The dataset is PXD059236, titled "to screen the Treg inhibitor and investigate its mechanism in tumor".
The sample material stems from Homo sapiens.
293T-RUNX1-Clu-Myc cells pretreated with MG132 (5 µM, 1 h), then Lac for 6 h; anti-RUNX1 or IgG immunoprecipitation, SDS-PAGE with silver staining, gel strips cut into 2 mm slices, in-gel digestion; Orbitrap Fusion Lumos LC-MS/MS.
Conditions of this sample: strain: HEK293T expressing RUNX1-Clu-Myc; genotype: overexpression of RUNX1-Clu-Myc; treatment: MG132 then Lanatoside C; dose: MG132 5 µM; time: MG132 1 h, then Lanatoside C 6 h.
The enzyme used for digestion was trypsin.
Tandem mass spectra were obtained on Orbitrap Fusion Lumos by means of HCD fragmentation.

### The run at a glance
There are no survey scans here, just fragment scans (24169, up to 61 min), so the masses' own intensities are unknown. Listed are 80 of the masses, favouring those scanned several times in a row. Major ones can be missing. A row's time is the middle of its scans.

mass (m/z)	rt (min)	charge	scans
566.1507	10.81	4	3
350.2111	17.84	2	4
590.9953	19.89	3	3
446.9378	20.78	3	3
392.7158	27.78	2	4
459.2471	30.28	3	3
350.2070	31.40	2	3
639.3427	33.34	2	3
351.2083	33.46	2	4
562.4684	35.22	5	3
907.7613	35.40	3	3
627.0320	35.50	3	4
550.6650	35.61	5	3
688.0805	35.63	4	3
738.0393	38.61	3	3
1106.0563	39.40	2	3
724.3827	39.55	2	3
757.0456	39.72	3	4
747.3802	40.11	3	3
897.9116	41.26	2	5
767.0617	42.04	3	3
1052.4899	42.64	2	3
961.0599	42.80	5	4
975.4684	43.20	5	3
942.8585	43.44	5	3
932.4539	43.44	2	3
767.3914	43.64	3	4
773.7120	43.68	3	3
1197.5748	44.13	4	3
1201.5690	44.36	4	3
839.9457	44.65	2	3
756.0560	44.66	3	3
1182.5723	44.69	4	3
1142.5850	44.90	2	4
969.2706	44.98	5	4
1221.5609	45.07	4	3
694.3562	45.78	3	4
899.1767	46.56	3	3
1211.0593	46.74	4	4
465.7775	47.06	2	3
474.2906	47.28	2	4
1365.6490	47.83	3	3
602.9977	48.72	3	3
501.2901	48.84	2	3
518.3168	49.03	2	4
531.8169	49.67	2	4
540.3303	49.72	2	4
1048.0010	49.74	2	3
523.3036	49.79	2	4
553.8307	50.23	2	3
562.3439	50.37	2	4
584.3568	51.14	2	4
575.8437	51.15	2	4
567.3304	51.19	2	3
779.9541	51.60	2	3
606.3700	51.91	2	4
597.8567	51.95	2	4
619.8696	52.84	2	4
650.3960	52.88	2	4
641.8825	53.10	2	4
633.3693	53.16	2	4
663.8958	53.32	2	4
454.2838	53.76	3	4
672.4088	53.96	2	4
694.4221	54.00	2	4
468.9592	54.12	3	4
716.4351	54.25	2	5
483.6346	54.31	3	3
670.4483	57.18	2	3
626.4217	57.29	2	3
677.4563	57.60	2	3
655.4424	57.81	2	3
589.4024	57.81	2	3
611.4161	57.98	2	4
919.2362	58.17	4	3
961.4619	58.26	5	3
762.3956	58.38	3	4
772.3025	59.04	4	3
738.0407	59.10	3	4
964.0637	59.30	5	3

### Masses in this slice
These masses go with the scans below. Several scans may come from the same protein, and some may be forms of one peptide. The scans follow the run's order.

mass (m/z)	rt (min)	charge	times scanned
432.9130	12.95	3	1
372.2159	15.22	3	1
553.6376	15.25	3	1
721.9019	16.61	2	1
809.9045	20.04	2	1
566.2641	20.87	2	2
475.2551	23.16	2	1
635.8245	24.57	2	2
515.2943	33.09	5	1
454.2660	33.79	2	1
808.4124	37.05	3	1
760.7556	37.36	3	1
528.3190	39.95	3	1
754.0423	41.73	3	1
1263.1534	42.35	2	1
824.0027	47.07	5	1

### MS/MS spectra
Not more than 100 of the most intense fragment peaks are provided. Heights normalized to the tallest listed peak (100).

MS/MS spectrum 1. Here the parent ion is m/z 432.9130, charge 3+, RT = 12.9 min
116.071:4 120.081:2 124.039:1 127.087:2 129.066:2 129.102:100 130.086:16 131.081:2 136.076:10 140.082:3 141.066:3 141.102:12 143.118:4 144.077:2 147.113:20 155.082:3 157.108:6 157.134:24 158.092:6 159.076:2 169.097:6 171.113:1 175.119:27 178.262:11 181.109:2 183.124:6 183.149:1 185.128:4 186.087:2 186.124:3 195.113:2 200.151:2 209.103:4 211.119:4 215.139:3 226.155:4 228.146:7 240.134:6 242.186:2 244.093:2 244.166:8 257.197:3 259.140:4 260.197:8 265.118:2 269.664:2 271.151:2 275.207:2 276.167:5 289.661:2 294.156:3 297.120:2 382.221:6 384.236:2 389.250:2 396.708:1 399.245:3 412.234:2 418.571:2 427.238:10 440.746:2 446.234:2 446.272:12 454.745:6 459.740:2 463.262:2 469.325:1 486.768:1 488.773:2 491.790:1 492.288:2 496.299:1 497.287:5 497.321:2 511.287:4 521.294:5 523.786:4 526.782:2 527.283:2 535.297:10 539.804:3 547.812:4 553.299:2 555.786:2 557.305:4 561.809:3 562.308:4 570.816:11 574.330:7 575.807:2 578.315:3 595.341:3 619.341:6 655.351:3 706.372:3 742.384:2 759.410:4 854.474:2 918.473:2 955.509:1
Labelled peaks:
m/z 157.11: y1-H2O
m/z 158.09: y1-NH3
m/z 175.12: y1
m/z 186.12: y3-H2O(2+)
m/z 200.15: a2
m/z 211.12: b2-NH3
m/z 228.15: b2
m/z 259.14: y2-NH3
m/z 269.66: b5(2+)
m/z 271.15: int(GRG)
m/z 276.17: y2
m/z 289.66: b6-NH3(2+)
m/z 382.22: b4
m/z 389.25: y3
m/z 427.24: prec-NH3(3+)
m/z 446.23: b9-NH3(2+)
m/z 446.27: y4
m/z 454.75: b9(2+)
m/z 486.77: y9(2+)
m/z 511.29: b10(2+)
m/z 521.29: b5-NH3
m/z 526.78: y10-NH3(2+)
m/z 527.28: y10-NH3(2+) M+1
m/z 535.30: y10(2+)
m/z 553.30: b11-NH3(2+)
m/z 557.31: y5-NH3
m/z 561.81: b11(2+)
m/z 562.31: b11(2+) M+1
m/z 570.82: y11(2+)
m/z 574.33: y5
m/z 578.32: b6-NH3
m/z 595.34: b6
m/z 706.37: b7-NH3
m/z 742.38: y7-NH3
m/z 759.41: y7
m/z 955.51: y9-NH3
Proposed sequence: RAPGRGQQGLTR (99%)
Protein: Ribonucleases P/MRP protein subunit POP1 (POP1, Q99575)

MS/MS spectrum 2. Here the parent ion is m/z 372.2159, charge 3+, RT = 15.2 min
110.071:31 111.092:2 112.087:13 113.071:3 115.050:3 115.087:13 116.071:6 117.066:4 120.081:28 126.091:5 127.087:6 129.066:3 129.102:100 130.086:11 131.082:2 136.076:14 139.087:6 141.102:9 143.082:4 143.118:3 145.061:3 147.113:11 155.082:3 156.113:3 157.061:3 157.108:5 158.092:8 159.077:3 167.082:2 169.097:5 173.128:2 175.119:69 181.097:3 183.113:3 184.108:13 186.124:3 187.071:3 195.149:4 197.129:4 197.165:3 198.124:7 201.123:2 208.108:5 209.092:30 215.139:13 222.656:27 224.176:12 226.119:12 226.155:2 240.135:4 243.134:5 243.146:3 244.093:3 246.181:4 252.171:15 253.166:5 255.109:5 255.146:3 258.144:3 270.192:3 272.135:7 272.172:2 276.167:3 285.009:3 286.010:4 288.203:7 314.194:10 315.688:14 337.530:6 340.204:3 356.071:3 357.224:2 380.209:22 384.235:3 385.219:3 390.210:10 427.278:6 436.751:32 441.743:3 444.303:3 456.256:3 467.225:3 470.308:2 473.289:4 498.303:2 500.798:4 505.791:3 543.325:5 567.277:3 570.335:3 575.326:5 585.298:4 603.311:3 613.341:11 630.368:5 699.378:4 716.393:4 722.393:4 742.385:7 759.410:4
Labelled peaks:
m/z 112.09: Imm-R-NH3
m/z 113.07: b2-H2O(2+)
m/z 157.11: y1-H2O
m/z 158.09: y1-NH3
m/z 175.12: y1
m/z 222.66: y3(2+)
m/z 226.12: b2-NH3
m/z 243.15: b2
m/z 314.19: y2-NH3
m/z 315.69: y5(2+)
m/z 380.21: y6(2+)
m/z 427.28: y3-NH3
m/z 436.75: y7(2+)
m/z 444.30: y3
m/z 456.26: int(GEIR)
m/z 500.80: y8(2+)
m/z 613.34: y5-NH3
m/z 630.37: y5
m/z 742.39: y6-NH3
m/z 759.41: y6
Proposed sequence: NKLEGEIRR (99%)
Protein: Angiomotin (AMOT, Q4VCS5) (or a close relative)

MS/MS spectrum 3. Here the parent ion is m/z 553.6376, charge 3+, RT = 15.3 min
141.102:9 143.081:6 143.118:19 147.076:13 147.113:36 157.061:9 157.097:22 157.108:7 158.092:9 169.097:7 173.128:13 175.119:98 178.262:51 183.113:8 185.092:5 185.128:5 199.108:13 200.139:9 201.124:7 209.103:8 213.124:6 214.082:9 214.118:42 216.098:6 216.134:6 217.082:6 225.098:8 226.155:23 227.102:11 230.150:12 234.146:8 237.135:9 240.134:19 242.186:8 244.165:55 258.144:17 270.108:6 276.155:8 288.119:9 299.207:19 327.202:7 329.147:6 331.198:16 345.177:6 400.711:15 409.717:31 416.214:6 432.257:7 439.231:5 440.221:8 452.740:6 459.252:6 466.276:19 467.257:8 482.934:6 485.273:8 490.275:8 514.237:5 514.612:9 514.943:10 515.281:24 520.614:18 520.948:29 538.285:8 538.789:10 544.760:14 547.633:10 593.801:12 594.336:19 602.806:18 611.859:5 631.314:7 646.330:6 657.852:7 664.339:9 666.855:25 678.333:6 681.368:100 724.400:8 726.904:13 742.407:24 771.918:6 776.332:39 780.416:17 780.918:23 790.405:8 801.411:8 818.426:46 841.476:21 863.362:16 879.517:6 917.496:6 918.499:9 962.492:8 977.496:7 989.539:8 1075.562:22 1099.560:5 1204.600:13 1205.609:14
Labelled peaks:
m/z 157.10: b2
m/z 157.11: y1-H2O
m/z 158.09: y1-NH3
m/z 175.12: y1
m/z 214.12: b3
m/z 216.10: int(SQ)
m/z 217.08: int(ES)
m/z 225.10: int(HS)
m/z 230.15: int(KE-CO)
m/z 237.14: int(VH)
m/z 240.13: int(KE-H2O)
m/z 242.19: int(LK)
m/z 258.14: int(KE)
m/z 270.11: int(ESA-H2O)
m/z 288.12: int(ESA)
m/z 299.21: a4
m/z 327.20: b4
m/z 345.18: int(KES)
m/z 400.71: y6-H2O(2+)
m/z 409.72: y6(2+)
m/z 416.21: int(KESA)
m/z 459.25: y7(2+)
m/z 466.28: y3
m/z 520.61: y14(3+)
m/z 520.95: y14(3+) M+1
m/z 538.29: y9(2+)
m/z 538.79: y9(2+) M+1
m/z 547.63: prec-H2O(3+)
m/z 593.80: y10-H2O(2+)
m/z 594.34: y4
m/z 602.81: y10(2+)
m/z 657.85: y11-H2O(2+)
m/z 664.34: y5-NH3
m/z 666.86: y11(2+)
m/z 681.37: y5
m/z 724.40: b8-H2O
m/z 742.41: b8
m/z 780.42: y14(2+)
m/z 780.92: y14(2+) M+1
m/z 818.43: y6
m/z 841.48: b9
m/z 917.50: y7
m/z 1075.56: y9
m/z 1204.60: y10
m/z 1205.61: y10 M+1
Proposed sequence: VGGLKESAVHSQYKR (99%)
Protein: Ribonucleases P/MRP protein subunit POP1 (POP1, Q99575)

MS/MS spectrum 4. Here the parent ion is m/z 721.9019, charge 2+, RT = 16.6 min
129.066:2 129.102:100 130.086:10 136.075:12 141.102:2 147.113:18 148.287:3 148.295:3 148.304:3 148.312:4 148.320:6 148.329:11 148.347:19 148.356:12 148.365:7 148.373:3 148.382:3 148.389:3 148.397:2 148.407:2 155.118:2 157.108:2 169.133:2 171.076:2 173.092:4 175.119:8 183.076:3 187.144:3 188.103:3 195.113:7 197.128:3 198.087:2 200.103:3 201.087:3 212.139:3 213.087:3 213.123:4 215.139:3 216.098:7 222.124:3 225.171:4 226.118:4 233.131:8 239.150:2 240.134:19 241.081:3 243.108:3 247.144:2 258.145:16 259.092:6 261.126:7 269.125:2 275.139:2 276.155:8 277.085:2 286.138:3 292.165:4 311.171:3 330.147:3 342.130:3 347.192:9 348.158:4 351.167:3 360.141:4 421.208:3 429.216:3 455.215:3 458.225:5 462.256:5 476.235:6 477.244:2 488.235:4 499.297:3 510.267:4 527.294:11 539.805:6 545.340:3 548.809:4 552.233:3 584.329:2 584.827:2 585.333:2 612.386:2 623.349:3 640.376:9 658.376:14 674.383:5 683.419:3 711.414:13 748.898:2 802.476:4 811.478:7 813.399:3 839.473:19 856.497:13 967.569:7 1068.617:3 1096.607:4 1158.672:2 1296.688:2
Labelled peaks:
m/z 129.10: y1-H2O
m/z 130.09: y1-NH3
m/z 147.11: y1
m/z 258.15: y2-H2O
m/z 276.16: y2
m/z 347.19: y3
m/z 458.23: y4-H2O
m/z 476.24: y4
m/z 499.30: a4
m/z 510.27: b4-NH3
m/z 527.29: b4
m/z 539.81: b9-H2O(2+)
m/z 548.81: b9(2+)
m/z 584.33: b10(2+)
m/z 584.83: b10(2+) M+1
m/z 585.33: b10(2+) M+2
m/z 612.39: a5
m/z 623.35: b5-NH3
m/z 640.38: b5
m/z 683.42: a6
m/z 711.41: b6
m/z 811.48: a7
m/z 839.47: b7
m/z 967.57: b8
m/z 1068.62: a9
m/z 1096.61: b9
m/z 1296.69: b11
Proposed sequence: RLQEIAQKEAEK (99%)
Protein: Ribonucleases P/MRP protein subunit POP1 (POP1, Q99575)

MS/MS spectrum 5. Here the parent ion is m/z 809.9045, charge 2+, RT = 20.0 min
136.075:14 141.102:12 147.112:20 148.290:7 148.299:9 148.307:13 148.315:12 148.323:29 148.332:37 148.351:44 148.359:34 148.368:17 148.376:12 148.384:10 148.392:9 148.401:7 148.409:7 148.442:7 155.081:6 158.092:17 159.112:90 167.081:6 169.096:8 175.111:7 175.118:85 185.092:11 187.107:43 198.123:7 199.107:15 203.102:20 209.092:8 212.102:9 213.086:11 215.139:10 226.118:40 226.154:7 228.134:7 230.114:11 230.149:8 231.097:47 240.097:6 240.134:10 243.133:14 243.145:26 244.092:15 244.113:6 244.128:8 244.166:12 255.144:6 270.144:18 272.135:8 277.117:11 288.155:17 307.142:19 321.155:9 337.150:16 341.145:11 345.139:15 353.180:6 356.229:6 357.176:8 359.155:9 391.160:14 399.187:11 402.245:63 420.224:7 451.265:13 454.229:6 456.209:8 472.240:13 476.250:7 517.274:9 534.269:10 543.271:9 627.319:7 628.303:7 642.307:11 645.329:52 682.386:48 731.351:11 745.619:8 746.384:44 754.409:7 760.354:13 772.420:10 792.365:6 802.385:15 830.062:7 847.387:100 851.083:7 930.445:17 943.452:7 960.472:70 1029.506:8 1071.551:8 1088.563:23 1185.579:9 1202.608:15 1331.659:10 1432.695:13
Labelled peaks:
m/z 158.09: y1-NH3
m/z 159.11: a2
m/z 169.10: b2-H2O
m/z 175.12: y1
m/z 187.11: b2
m/z 203.10: int(TE-CO)
m/z 213.09: int(TE-H2O)
m/z 228.13: int(LN)
m/z 231.10: int(TE)
m/z 243.15: int(NK)
m/z 244.09: int(EN)
m/z 270.14: b3-H2O
m/z 272.14: y2-NH3
m/z 288.16: b3
m/z 345.14: int(TEN)
m/z 356.23: int(NKI)
m/z 357.18: int(QDL)
m/z 399.19: b4-H2O
m/z 402.25: y3
m/z 517.27: y4
m/z 627.32: y5-H2O
m/z 628.30: y5-NH3
m/z 642.31: b6-NH3
m/z 645.33: y5
m/z 754.41: b7-H2O
m/z 760.35: y6
m/z 772.42: b7
m/z 847.39: y7
m/z 943.45: y8-NH3
m/z 960.47: y8
m/z 1088.56: y9
m/z 1185.58: y10-NH3
m/z 1202.61: y10
m/z 1331.66: y11
m/z 1432.70: y12
Proposed sequence: SVTENKISDQDLNR (99%)
Protein: Ribonucleases P/MRP protein subunit POP1 (POP1, Q99575)

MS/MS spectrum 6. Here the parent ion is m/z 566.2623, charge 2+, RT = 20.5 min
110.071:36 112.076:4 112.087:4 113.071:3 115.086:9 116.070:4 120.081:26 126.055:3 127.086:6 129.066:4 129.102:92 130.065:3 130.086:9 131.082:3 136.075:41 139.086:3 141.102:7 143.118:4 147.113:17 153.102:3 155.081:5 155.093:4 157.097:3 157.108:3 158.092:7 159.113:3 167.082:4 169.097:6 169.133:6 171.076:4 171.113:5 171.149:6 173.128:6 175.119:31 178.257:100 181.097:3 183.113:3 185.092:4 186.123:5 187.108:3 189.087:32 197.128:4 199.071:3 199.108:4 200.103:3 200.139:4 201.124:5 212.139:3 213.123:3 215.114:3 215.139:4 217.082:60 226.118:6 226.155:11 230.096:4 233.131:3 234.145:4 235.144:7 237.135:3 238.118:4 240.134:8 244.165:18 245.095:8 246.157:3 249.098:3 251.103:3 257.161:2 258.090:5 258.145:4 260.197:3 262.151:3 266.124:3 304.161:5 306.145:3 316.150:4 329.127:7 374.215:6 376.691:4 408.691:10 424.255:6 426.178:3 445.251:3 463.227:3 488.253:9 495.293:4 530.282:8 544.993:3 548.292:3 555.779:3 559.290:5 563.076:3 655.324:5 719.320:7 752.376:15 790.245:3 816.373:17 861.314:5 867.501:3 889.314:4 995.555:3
Labelled peaks:
m/z 129.10: y1-H2O
m/z 130.09: y1-NH3
m/z 147.11: y1
m/z 189.09: a2
m/z 199.07: b2-H2O
m/z 217.08: b2
m/z 226.16: y2-H2O
m/z 244.17: y2
m/z 316.15: b3
m/z 329.13: int(PC[+57.0215]A)
m/z 376.69: y7-CH4SO(2+)
m/z 408.69: y7(2+)
m/z 424.26: y4-CH4SO
m/z 426.18: int(PC[+57.0215]AP)
m/z 488.25: y4
m/z 495.29: y5-CH4SO
m/z 559.29: y5
m/z 655.32: y6-CH4SO
m/z 719.32: y6
m/z 752.38: y7-CH4SO
m/z 816.37: y7
Proposed sequence: SEVPC[+57.0215]APM[+15.9949]PK (99%)
Protein: Ribonucleases P/MRP protein subunit POP1 (POP1, Q99575)

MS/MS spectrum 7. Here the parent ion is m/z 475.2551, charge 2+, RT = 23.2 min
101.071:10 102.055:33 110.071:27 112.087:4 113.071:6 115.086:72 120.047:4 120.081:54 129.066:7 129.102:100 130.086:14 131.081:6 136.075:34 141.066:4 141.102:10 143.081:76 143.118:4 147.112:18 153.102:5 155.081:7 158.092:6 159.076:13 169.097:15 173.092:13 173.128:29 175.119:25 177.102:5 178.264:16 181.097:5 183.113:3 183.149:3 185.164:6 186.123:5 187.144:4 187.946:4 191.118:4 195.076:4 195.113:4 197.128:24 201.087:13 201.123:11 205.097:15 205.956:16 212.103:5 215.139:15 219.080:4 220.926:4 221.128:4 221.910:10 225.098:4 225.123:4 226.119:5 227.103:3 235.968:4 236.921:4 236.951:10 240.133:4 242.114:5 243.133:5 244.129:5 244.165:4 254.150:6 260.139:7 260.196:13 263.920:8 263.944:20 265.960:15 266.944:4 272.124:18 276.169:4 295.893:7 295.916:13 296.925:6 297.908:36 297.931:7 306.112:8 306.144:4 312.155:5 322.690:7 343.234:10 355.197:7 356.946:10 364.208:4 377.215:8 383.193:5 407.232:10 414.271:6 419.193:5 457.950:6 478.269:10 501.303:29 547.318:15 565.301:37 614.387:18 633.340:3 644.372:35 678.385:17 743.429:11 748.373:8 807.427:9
Labelled peaks:
m/z 102.06: Imm-E
m/z 115.09: a2
m/z 129.10: y1-H2O
m/z 130.09: y1-NH3
m/z 143.08: b2
m/z 147.11: y1
m/z 244.13: a3
m/z 260.20: y2
m/z 272.12: b3
m/z 306.11: int(SAM[+15.9949])
m/z 343.23: y3-CH4SO
m/z 407.23: y3
m/z 414.27: y4-CH4SO
m/z 419.19: int(ISAM[+15.9949])
m/z 478.27: y4
m/z 501.30: y5-CH4SO
m/z 565.30: y5
m/z 614.39: y6-CH4SO
m/z 678.39: y6
m/z 743.43: y7-CH4SO
m/z 807.43: y7
Proposed sequence: AAEISAM[+15.9949]LK (99%)
Protein: Ribonucleases P/MRP protein subunit POP1 (POP1, Q99575)

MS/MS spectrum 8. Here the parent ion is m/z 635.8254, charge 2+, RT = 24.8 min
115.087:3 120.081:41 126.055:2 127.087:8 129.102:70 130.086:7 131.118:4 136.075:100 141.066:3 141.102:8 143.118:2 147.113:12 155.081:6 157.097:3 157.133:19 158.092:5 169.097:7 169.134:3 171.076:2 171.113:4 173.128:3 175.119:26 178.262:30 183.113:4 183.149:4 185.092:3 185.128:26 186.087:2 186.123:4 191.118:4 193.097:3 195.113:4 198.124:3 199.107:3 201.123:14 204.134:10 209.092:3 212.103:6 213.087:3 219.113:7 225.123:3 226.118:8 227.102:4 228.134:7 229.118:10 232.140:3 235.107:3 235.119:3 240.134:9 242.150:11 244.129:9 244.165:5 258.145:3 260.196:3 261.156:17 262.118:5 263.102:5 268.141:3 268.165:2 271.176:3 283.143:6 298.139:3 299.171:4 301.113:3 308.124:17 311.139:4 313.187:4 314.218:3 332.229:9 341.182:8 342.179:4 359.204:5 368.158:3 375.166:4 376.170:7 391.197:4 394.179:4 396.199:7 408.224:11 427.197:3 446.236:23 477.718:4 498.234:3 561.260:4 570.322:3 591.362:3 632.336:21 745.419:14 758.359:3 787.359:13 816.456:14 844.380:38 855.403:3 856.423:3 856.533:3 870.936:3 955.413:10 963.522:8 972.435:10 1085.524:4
Labelled peaks:
m/z 120.08: Imm-F
m/z 129.10: y1-H2O
m/z 130.09: y1-NH3
m/z 136.08: Imm-Y
m/z 147.11: y1
m/z 186.12: y2-H2O
m/z 204.13: y2
m/z 242.15: int(ALG)
m/z 301.11: int(GNE)
m/z 308.12: b3
m/z 314.22: y3-H2O
m/z 332.23: y3
m/z 368.16: int(GYF)
m/z 632.34: y6
m/z 745.42: y7
m/z 816.46: y8
m/z 963.52: y9
Proposed sequence: SGYFALGNEKGK (99%)
Protein: U3 small nucleolar RNA-associated protein 18 homolog (UTP18, Q9Y5J1)
Further peaks fit a co-eluting peptide: LAIQGPEDSPSR/2 at m/z 635.33, with y1 175.12, b2 185.13, y3 359.20, y4 446.24, y5 561.26, y7 787.36, y8 844.38, y9 972.44, y10 1085.52

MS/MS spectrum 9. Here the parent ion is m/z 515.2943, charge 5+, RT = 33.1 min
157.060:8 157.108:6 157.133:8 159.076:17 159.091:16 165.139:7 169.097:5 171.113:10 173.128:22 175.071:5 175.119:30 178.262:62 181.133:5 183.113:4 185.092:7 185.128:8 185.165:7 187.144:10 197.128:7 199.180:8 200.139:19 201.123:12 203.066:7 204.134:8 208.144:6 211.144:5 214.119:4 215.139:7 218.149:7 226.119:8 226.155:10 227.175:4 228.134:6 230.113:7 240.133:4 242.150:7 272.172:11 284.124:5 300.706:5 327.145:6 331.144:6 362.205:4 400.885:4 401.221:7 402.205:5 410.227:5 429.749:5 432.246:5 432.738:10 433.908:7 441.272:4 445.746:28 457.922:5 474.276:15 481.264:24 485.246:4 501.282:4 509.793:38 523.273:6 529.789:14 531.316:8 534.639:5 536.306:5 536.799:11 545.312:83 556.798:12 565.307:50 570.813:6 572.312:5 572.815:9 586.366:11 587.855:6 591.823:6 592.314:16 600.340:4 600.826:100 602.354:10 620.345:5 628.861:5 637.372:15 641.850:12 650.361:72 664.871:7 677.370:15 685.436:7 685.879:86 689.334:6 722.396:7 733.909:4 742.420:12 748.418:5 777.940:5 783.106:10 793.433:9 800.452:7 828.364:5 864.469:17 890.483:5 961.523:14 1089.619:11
Labelled peaks:
m/z 157.11: y1-H2O
m/z 157.13: int(AI-CO)
m/z 159.08: int(SA)
m/z 169.10: int(PA)
m/z 171.11: int(AV)
m/z 175.12: y1
m/z 185.09: int(PS)
m/z 185.13: int(AI)
m/z 208.14: b2-H2O
m/z 214.12: int(AAA)
m/z 226.16: b2
m/z 230.11: int(SAA)
m/z 242.15: int(AVA)
m/z 300.71: y4(2+)
m/z 400.89: y10(3+)
m/z 429.75: y6(2+)
m/z 433.91: y11(3+)
m/z 474.28: b10(2+)
m/z 501.28: b11-NH3(2+)
m/z 509.79: b11(2+)
m/z 529.79: y8(2+)
m/z 536.31: b12-H2O(2+)
m/z 536.80: b12-NH3(2+)
m/z 545.31: b12(2+)
m/z 556.80: y9-NH3(2+)
m/z 565.31: y9(2+)
m/z 591.82: y10-H2O(2+)
m/z 592.31: y10-NH3(2+)
m/z 600.83: y10(2+)
m/z 628.86: b14-NH3(2+)
m/z 637.37: b14(2+)
m/z 641.85: y11-NH3(2+)
m/z 650.36: y11(2+)
m/z 677.37: y12-NH3(2+)
m/z 685.88: y12(2+)
m/z 733.91: y13-NH3(2+)
m/z 742.42: y13(2+)
m/z 777.94: y14(2+)
m/z 783.11: y23(3+)
m/z 1089.62: b12
Proposed sequence: KPPARPSAAAAAIAVAAAEEERRLR (99%)
Protein: U3 small nucleolar RNA-associated protein 18 homolog (UTP18, Q9Y5J1)

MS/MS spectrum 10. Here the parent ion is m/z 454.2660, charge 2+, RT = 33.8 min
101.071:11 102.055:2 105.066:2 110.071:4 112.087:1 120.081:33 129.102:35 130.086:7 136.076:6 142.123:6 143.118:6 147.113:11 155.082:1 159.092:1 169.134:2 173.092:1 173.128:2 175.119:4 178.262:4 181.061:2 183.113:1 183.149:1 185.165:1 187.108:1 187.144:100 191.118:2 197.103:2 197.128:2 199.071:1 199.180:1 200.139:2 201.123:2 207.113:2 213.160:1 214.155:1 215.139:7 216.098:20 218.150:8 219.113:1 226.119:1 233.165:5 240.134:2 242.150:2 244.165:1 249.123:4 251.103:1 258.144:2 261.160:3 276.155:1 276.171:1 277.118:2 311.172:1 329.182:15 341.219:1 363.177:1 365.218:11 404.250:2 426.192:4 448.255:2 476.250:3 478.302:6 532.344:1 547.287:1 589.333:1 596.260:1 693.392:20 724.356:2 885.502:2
Labelled peaks:
m/z 101.07: Imm-Q
m/z 120.08: Imm-F
m/z 129.10: y1-H2O
m/z 130.09: y1-NH3
m/z 147.11: y1
m/z 187.14: a2
m/z 191.12: int(FA-CO)
m/z 197.13: b2-H2O
m/z 200.14: y2-H2O
m/z 201.12: y2-NH3
m/z 214.16: int(QL-CO)
m/z 215.14: b2
m/z 216.10: int(SQ)
m/z 218.15: y2
m/z 219.11: int(FA)
m/z 233.17: int(LF-CO)
m/z 242.15: int(QL)
m/z 261.16: int(LF)
m/z 311.17: int(ISQ-H2O)
m/z 329.18: int(ISQ)
m/z 365.22: y3
m/z 476.25: int(SQLF)
m/z 478.30: y4
m/z 589.33: y5-NH3
m/z 693.39: y6
Proposed sequence: TISQLFAK (99%)
Protein: Angiomotin (AMOT, Q4VCS5)

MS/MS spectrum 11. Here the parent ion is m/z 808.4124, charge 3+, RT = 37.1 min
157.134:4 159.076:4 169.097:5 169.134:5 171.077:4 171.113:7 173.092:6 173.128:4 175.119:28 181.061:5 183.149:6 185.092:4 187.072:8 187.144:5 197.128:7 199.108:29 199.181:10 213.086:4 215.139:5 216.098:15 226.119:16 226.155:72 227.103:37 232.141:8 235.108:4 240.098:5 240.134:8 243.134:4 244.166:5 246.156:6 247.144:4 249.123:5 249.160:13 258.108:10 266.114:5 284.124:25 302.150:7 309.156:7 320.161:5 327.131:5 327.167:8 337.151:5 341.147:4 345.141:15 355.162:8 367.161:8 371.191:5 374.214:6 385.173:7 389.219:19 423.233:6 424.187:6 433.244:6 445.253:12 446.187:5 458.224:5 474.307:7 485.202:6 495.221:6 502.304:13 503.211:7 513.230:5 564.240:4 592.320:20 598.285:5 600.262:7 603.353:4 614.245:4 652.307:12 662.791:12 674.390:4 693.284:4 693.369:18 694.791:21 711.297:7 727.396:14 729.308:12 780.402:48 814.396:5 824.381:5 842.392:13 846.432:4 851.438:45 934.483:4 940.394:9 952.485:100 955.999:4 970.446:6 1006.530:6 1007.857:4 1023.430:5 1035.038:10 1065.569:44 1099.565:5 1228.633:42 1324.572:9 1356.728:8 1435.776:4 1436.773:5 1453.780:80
Labelled peaks:
m/z 159.08: int(GT)
m/z 173.09: int(TA)
m/z 175.12: y1
m/z 187.07: int(EG)
m/z 187.14: int(IT-CO)
m/z 197.13: int(IT-H2O)
m/z 199.11: int(PE-CO)
m/z 215.14: int(IT)
m/z 216.10: int(SQ)
m/z 226.12: b3
m/z 226.16: int(PK)
m/z 227.10: int(PE)
m/z 240.10: int(QE-H2O)
m/z 243.13: int(EI)
m/z 246.16: y2
m/z 249.12: int(TF)
m/z 258.11: int(QE)
m/z 266.11: int(GPE-H2O)
m/z 284.12: int(GPE)
m/z 302.15: int(TFA-H2O)
m/z 320.16: int(TFA)
m/z 327.13: int(SQE-H2O)
m/z 327.17: a4
m/z 337.15: b4-H2O
m/z 341.15: int(GPEG)
m/z 345.14: int(SQE)
m/z 355.16: b4
m/z 371.19: int(QEI)
m/z 374.21: y3
m/z 385.17: int(PEGT)
m/z 389.22: int(PKY)
m/z 445.25: y4
m/z 446.19: int(TSQE)
m/z 458.22: int(SQEI)
m/z 495.22: b6-H2O
m/z 502.30: int(IPKY)
m/z 513.23: b6
m/z 592.32: y5
m/z 600.26: b7
m/z 603.35: int(PKYIT)
m/z 674.39: int(PKYITA)
m/z 693.37: y6
m/z 711.30: b8-NH3
m/z 727.40: y13(2+)
m/z 780.40: y7
m/z 851.44: y8
m/z 934.48: y9-H2O
m/z 952.49: y9
m/z 956.00: y17(2+)
m/z 970.45: b10
m/z 1006.53: y18(2+)
m/z 1035.04: y19(2+)
m/z 1065.57: y10
m/z 1099.57: y20(2+)
m/z 1228.63: y11
m/z 1356.73: y12
m/z 1435.78: y13-H2O
m/z 1436.77: y13-H2O M+1
m/z 1453.78: y13
Proposed sequence: AGPEGTSQEIPKYITASTFAQAR (99%)
Protein: Ribonucleases P/MRP protein subunit POP1 (POP1, Q99575)

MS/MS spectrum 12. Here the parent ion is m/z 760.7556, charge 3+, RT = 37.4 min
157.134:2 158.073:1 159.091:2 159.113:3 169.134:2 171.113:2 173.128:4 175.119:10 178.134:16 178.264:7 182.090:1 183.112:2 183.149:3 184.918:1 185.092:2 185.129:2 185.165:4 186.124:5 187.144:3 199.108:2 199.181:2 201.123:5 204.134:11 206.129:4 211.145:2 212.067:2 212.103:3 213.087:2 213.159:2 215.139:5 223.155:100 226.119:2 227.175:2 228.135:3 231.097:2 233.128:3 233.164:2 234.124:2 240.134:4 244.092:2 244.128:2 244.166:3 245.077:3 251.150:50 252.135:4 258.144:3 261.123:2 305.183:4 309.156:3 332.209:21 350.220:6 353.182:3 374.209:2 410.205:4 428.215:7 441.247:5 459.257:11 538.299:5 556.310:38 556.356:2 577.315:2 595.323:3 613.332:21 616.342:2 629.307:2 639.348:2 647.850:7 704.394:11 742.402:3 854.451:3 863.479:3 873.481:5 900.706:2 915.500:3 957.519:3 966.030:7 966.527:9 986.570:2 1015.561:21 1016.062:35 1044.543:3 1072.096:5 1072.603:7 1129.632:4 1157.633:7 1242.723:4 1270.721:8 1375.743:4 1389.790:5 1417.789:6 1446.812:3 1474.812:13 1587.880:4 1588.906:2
Labelled peaks:
m/z 173.13: int(VT-CO)
m/z 183.11: int(VT-H2O)
m/z 185.17: int(IV-CO)
m/z 186.12: y2-H2O
m/z 199.18: int(II-CO)
m/z 201.12: int(VT)
m/z 204.13: y2
m/z 213.16: int(IV)
m/z 223.16: a2
m/z 227.18: int(II)
m/z 233.13: int(PY-CO)
m/z 240.13: int(VTG-H2O)
m/z 251.15: b2
m/z 252.14: int(GPP)
m/z 258.14: int(VTG)
m/z 261.12: int(PY)
m/z 305.18: y3
m/z 309.16: int(GPPG)
m/z 332.21: b3-H2O
m/z 350.22: b3
m/z 353.18: int(PPGT)
m/z 374.21: int(PYI)
m/z 410.21: int(PPGTG)
m/z 441.25: y5-H2O
m/z 459.26: y5
m/z 538.30: y6-H2O
m/z 556.31: y6
m/z 595.32: y7-H2O
m/z 613.33: y7
m/z 647.85: b12(2+)
m/z 704.39: b13(2+)
m/z 873.48: y9
m/z 915.50: y18(2+)
m/z 957.52: y19-NH3(2+)
m/z 966.03: y19(2+)
m/z 966.53: y19(2+) M+1
m/z 986.57: y10
m/z 1015.56: y20(2+)
m/z 1016.06: y20(2+) M+1
m/z 1072.10: y21(2+)
m/z 1072.60: y21(2+) M+1
Proposed sequence: HIVTGTTRPAPYIIFGPPGTGK (99%)
Protein: Helicase MOV-10 (MOV10, Q9HCE1)

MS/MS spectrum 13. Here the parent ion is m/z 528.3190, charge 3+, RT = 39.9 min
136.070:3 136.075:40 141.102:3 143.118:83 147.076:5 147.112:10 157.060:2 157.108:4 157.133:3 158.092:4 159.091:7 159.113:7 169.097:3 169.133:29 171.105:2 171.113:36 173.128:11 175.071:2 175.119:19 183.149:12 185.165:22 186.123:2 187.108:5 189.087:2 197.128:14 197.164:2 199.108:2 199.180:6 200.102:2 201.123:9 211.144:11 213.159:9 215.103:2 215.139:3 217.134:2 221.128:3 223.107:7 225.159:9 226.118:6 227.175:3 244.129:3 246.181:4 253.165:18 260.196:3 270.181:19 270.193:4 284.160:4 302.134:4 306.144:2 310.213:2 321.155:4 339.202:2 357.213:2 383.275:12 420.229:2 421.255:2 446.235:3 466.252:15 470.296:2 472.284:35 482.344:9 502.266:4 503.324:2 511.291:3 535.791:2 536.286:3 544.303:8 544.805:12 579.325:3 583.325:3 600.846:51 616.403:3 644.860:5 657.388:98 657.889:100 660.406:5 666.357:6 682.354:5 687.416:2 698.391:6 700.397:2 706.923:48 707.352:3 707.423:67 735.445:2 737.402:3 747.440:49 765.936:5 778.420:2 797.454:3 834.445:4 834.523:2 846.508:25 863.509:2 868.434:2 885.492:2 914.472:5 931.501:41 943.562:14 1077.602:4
Labelled peaks:
m/z 136.08: Imm-Y
m/z 141.10: int(PA-CO)
m/z 143.12: a2
m/z 157.11: y1-H2O
m/z 158.09: y1-NH3
m/z 169.10: int(PA)
m/z 171.11: b2
m/z 173.13: int(SL-CO)
m/z 175.12: y1
m/z 185.17: int(LV-CO)
m/z 199.18: int(LL-CO)
m/z 201.12: int(SL)
m/z 213.16: int(LV)
m/z 227.18: int(LL)
m/z 270.18: b3
m/z 270.19: int(LR)
m/z 321.16: y2-NH3
m/z 383.28: int(LLR)
m/z 466.25: y8(2+)
m/z 482.34: int(VLLR)
m/z 535.79: y9-NH3(2+)
m/z 544.30: y9(2+)
m/z 579.33: y4
m/z 600.85: y10(2+)
m/z 657.39: y11(2+)
m/z 657.89: y11(2+) M+1
m/z 666.36: y5
m/z 706.92: y12(2+)
m/z 707.42: y12(2+) M+1
m/z 737.40: y6
m/z 834.45: y7
m/z 914.47: y8-NH3
m/z 931.50: y8
Proposed sequence: GLVLLRPPASLQYR (99%)
Protein: Ribonucleases P/MRP protein subunit POP1 (POP1, Q99575)

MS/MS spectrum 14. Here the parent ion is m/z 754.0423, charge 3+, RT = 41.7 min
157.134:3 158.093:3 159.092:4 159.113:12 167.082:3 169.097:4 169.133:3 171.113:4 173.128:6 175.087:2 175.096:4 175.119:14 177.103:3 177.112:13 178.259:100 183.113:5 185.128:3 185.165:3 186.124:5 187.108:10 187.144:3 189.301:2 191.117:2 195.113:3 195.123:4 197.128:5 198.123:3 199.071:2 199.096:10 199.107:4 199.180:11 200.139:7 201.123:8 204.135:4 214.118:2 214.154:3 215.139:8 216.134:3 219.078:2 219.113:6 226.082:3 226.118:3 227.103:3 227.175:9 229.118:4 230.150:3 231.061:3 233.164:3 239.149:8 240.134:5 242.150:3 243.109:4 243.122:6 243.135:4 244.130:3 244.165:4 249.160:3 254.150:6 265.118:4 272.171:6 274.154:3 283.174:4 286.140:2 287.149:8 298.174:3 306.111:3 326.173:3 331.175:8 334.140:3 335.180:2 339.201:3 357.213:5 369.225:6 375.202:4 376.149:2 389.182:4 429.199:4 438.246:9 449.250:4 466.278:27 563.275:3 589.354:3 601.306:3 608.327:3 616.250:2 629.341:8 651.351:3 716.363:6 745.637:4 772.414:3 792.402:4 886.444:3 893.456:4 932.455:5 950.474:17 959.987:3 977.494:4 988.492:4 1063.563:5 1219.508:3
Labelled peaks:
m/z 158.09: y1-NH3
m/z 175.12: y1
m/z 183.11: b2-NH3
m/z 200.14: b2
m/z 239.15: b3-H2O
m/z 240.13: b3-NH3
m/z 242.15: int(ALG)
m/z 272.17: y2
m/z 306.11: int(SM[+15.9949]A)
m/z 369.23: y3
m/z 449.25: y4-NH3
m/z 466.28: y4
m/z 629.34: y5
m/z 792.40: y6
m/z 893.46: y7
m/z 932.46: y8-H2O
m/z 950.47: y8
m/z 977.49: b9
m/z 1063.56: y9
Proposed sequence: AKGYDLELSM[+15.9949]ALGTYYPPPR selected as M+2 (99%)
Protein: Helicase MOV-10 (MOV10, Q9HCE1)

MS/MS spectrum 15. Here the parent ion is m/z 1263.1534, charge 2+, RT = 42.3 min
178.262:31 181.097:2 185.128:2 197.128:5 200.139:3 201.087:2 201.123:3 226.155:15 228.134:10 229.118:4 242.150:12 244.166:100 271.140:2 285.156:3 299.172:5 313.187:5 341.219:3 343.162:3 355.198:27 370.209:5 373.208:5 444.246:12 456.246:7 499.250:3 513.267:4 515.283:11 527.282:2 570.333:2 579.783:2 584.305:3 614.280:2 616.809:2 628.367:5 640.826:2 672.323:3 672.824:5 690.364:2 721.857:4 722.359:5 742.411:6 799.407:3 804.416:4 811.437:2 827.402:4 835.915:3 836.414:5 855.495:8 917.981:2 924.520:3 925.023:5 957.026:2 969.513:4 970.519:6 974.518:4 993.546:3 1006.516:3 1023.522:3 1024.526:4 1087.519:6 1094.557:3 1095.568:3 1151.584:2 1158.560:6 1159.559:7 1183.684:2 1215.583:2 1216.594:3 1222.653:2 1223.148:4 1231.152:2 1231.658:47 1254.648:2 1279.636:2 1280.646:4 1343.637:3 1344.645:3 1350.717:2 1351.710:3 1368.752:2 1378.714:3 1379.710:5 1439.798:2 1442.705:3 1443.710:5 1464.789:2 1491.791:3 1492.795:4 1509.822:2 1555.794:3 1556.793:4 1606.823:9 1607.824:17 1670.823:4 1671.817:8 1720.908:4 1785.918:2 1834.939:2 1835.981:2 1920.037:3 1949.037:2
Labelled peaks:
m/z 185.13: int(IA)
m/z 200.14: int(QV-CO)
m/z 201.09: int(AE)
m/z 201.12: int(LD-CO)
m/z 226.16: y2-H2O
m/z 228.13: int(QV)
m/z 229.12: int(LD)
m/z 242.15: b3
m/z 244.17: y2
m/z 285.16: int(GQV)
m/z 299.17: int(NLA)
m/z 313.19: b4
m/z 341.22: int(QVL)
m/z 343.16: int(DIN)
m/z 355.20: y3-H2O
m/z 370.21: b5
m/z 373.21: y3
m/z 444.25: y4
m/z 456.25: int(QVLD)
m/z 499.25: b6
m/z 515.28: y5
m/z 579.78: b12(2+)
m/z 614.28: b7
m/z 628.37: y6
m/z 672.32: b14(2+)
m/z 672.82: b14(2+) M+1
m/z 721.86: b15(2+)
m/z 722.36: b15(2+) M+1
m/z 742.41: y7
m/z 799.41: a9
m/z 827.40: b9
m/z 835.92: b17(2+)
m/z 836.41: b17(2+) M+1
m/z 855.50: y8
m/z 970.52: y9
m/z 1023.52: b11-CH4SO
m/z 1087.52: b11
m/z 1094.56: b12-CH4SO
m/z 1095.57: b12-CH4SO M+1
m/z 1151.58: b13-CH4SO
m/z 1158.56: b12
m/z 1159.56: b12 M+1
m/z 1215.58: b13
m/z 1216.59: b13 M+1
m/z 1231.15: prec-CH4SO(2+)
m/z 1254.65: prec-NH3(2+)
m/z 1279.64: b14-CH4SO
m/z 1343.64: b14
m/z 1344.65: b14 M+1
m/z 1350.72: y13-NH3
m/z 1351.71: y13-NH3 M+1
m/z 1378.71: b15-CH4SO
m/z 1442.71: b15
m/z 1443.71: b15 M+1
m/z 1491.79: b16-CH4SO
m/z 1492.80: b16-CH4SO M+1
m/z 1555.79: b16
m/z 1556.79: b16 M+1
m/z 1606.82: b17-CH4SO
m/z 1607.82: b17-CH4SO M+1
m/z 1670.82: b17
m/z 1671.82: b17 M+1
Proposed sequence: AAVAGEDGRM[+15.9949]IAGQVLDINLAAEPK (99%)
Protein: Heterogeneous nuclear ribonucleoproteins C1/C2 (HNRNPC, P07910)

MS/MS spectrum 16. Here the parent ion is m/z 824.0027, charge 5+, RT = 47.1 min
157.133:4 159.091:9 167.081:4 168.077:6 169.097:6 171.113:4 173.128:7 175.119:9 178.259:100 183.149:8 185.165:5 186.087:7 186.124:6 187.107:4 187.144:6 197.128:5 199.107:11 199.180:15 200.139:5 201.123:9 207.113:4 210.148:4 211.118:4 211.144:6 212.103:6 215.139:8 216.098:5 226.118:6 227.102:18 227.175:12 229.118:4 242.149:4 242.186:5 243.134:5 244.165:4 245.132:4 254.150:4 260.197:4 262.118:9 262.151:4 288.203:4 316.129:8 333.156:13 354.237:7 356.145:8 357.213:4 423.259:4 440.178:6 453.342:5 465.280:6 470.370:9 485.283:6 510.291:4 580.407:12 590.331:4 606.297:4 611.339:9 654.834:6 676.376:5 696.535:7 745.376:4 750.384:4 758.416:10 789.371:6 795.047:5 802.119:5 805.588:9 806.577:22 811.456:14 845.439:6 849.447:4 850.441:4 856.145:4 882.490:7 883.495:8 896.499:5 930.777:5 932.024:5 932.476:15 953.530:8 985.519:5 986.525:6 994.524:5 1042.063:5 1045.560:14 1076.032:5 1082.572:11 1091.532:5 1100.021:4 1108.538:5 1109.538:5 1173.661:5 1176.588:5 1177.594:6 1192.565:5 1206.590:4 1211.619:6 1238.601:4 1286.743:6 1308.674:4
Labelled peaks:
m/z 168.08: b2-H2O
m/z 186.09: b2
m/z 242.19: y2-H2O
m/z 260.20: y2
m/z 316.13: b3-NH3
m/z 333.16: b3
m/z 423.26: y3
m/z 510.29: y4
m/z 611.34: y5
m/z 654.83: y12(2+)
m/z 811.46: y7
m/z 882.49: y8
m/z 883.50: y8 M+1
m/z 953.53: y9
m/z 1082.57: y10
m/z 1100.02: b20-NH3(2+)
m/z 1108.54: b20(2+)
m/z 1211.62: y11
m/z 1308.67: y12
Proposed sequence: QGFPIIFHGVM[+15.9949]GKDEREGNSPSFFNPEEAATVTSYLK (90%)
Protein: Helicase MOV-10 (MOV10, Q9HCE1)

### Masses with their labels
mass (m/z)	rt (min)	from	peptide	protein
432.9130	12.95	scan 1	RAPGRGQQGLTR	POP1
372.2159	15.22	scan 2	NKLEGEIRR	AMOT (or a close relative)
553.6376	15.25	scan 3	VGGLKESAVHSQYKR	POP1
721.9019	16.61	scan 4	RLQEIAQKEAEK	POP1
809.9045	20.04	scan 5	SVTENKISDQDLNR	POP1
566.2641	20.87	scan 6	SEVPC[+57.0215]APM[+15.9949]PK	POP1
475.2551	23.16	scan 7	AAEISAM[+15.9949]LK	POP1
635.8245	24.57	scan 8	SGYFALGNEKGK	UTP18
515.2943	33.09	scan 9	KPPARPSAAAAAIAVAAAEEERRLR	UTP18
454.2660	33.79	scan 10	TISQLFAK	AMOT
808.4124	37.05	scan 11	AGPEGTSQEIPKYITASTFAQAR	POP1
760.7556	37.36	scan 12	HIVTGTTRPAPYIIFGPPGTGK	MOV10
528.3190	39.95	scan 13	GLVLLRPPASLQYR	POP1
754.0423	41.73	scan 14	AKGYDLELSM[+15.9949]ALGTYYPPPR selected as M+2	MOV10
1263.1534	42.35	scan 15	AAVAGEDGRM[+15.9949]IAGQVLDINLAAEPK	HNRNPC
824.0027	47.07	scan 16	QGFPIIFHGVM[+15.9949]GKDEREGNSPSFFNPEEAATVTSYLK	MOV10

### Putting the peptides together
- Scans 1, 3, 4, 5, 6, 7, 11 and 13: 8 peptides of Ribonucleases P/MRP protein subunit POP1 (POP1, Q99575). These scans cover residues 89-120, 154-165, 561-574, 641-655, 741-750, 831-842 and 1003-1016 of its 1024 residues.
- Scans 2 and 10: 2 peptides of Angiomotin (AMOT, Q4VCS5). These scans cover residues 495-503 and 536-543 of its 1084 residues. 1 of the peptides could also come from a close relative.
- Scans 8 and 9: 2 peptides of U3 small nucleolar RNA-associated protein 18 homolog (UTP18, Q9Y5J1). These scans cover residues 49-73 and 533-544 of its 556 residues.
- Scans 12, 14 and 16: 3 peptides of Helicase MOV-10 (MOV10, Q9HCE1). These scans cover residues 280-299, 509-530 and 772-808 of its 1003 residues.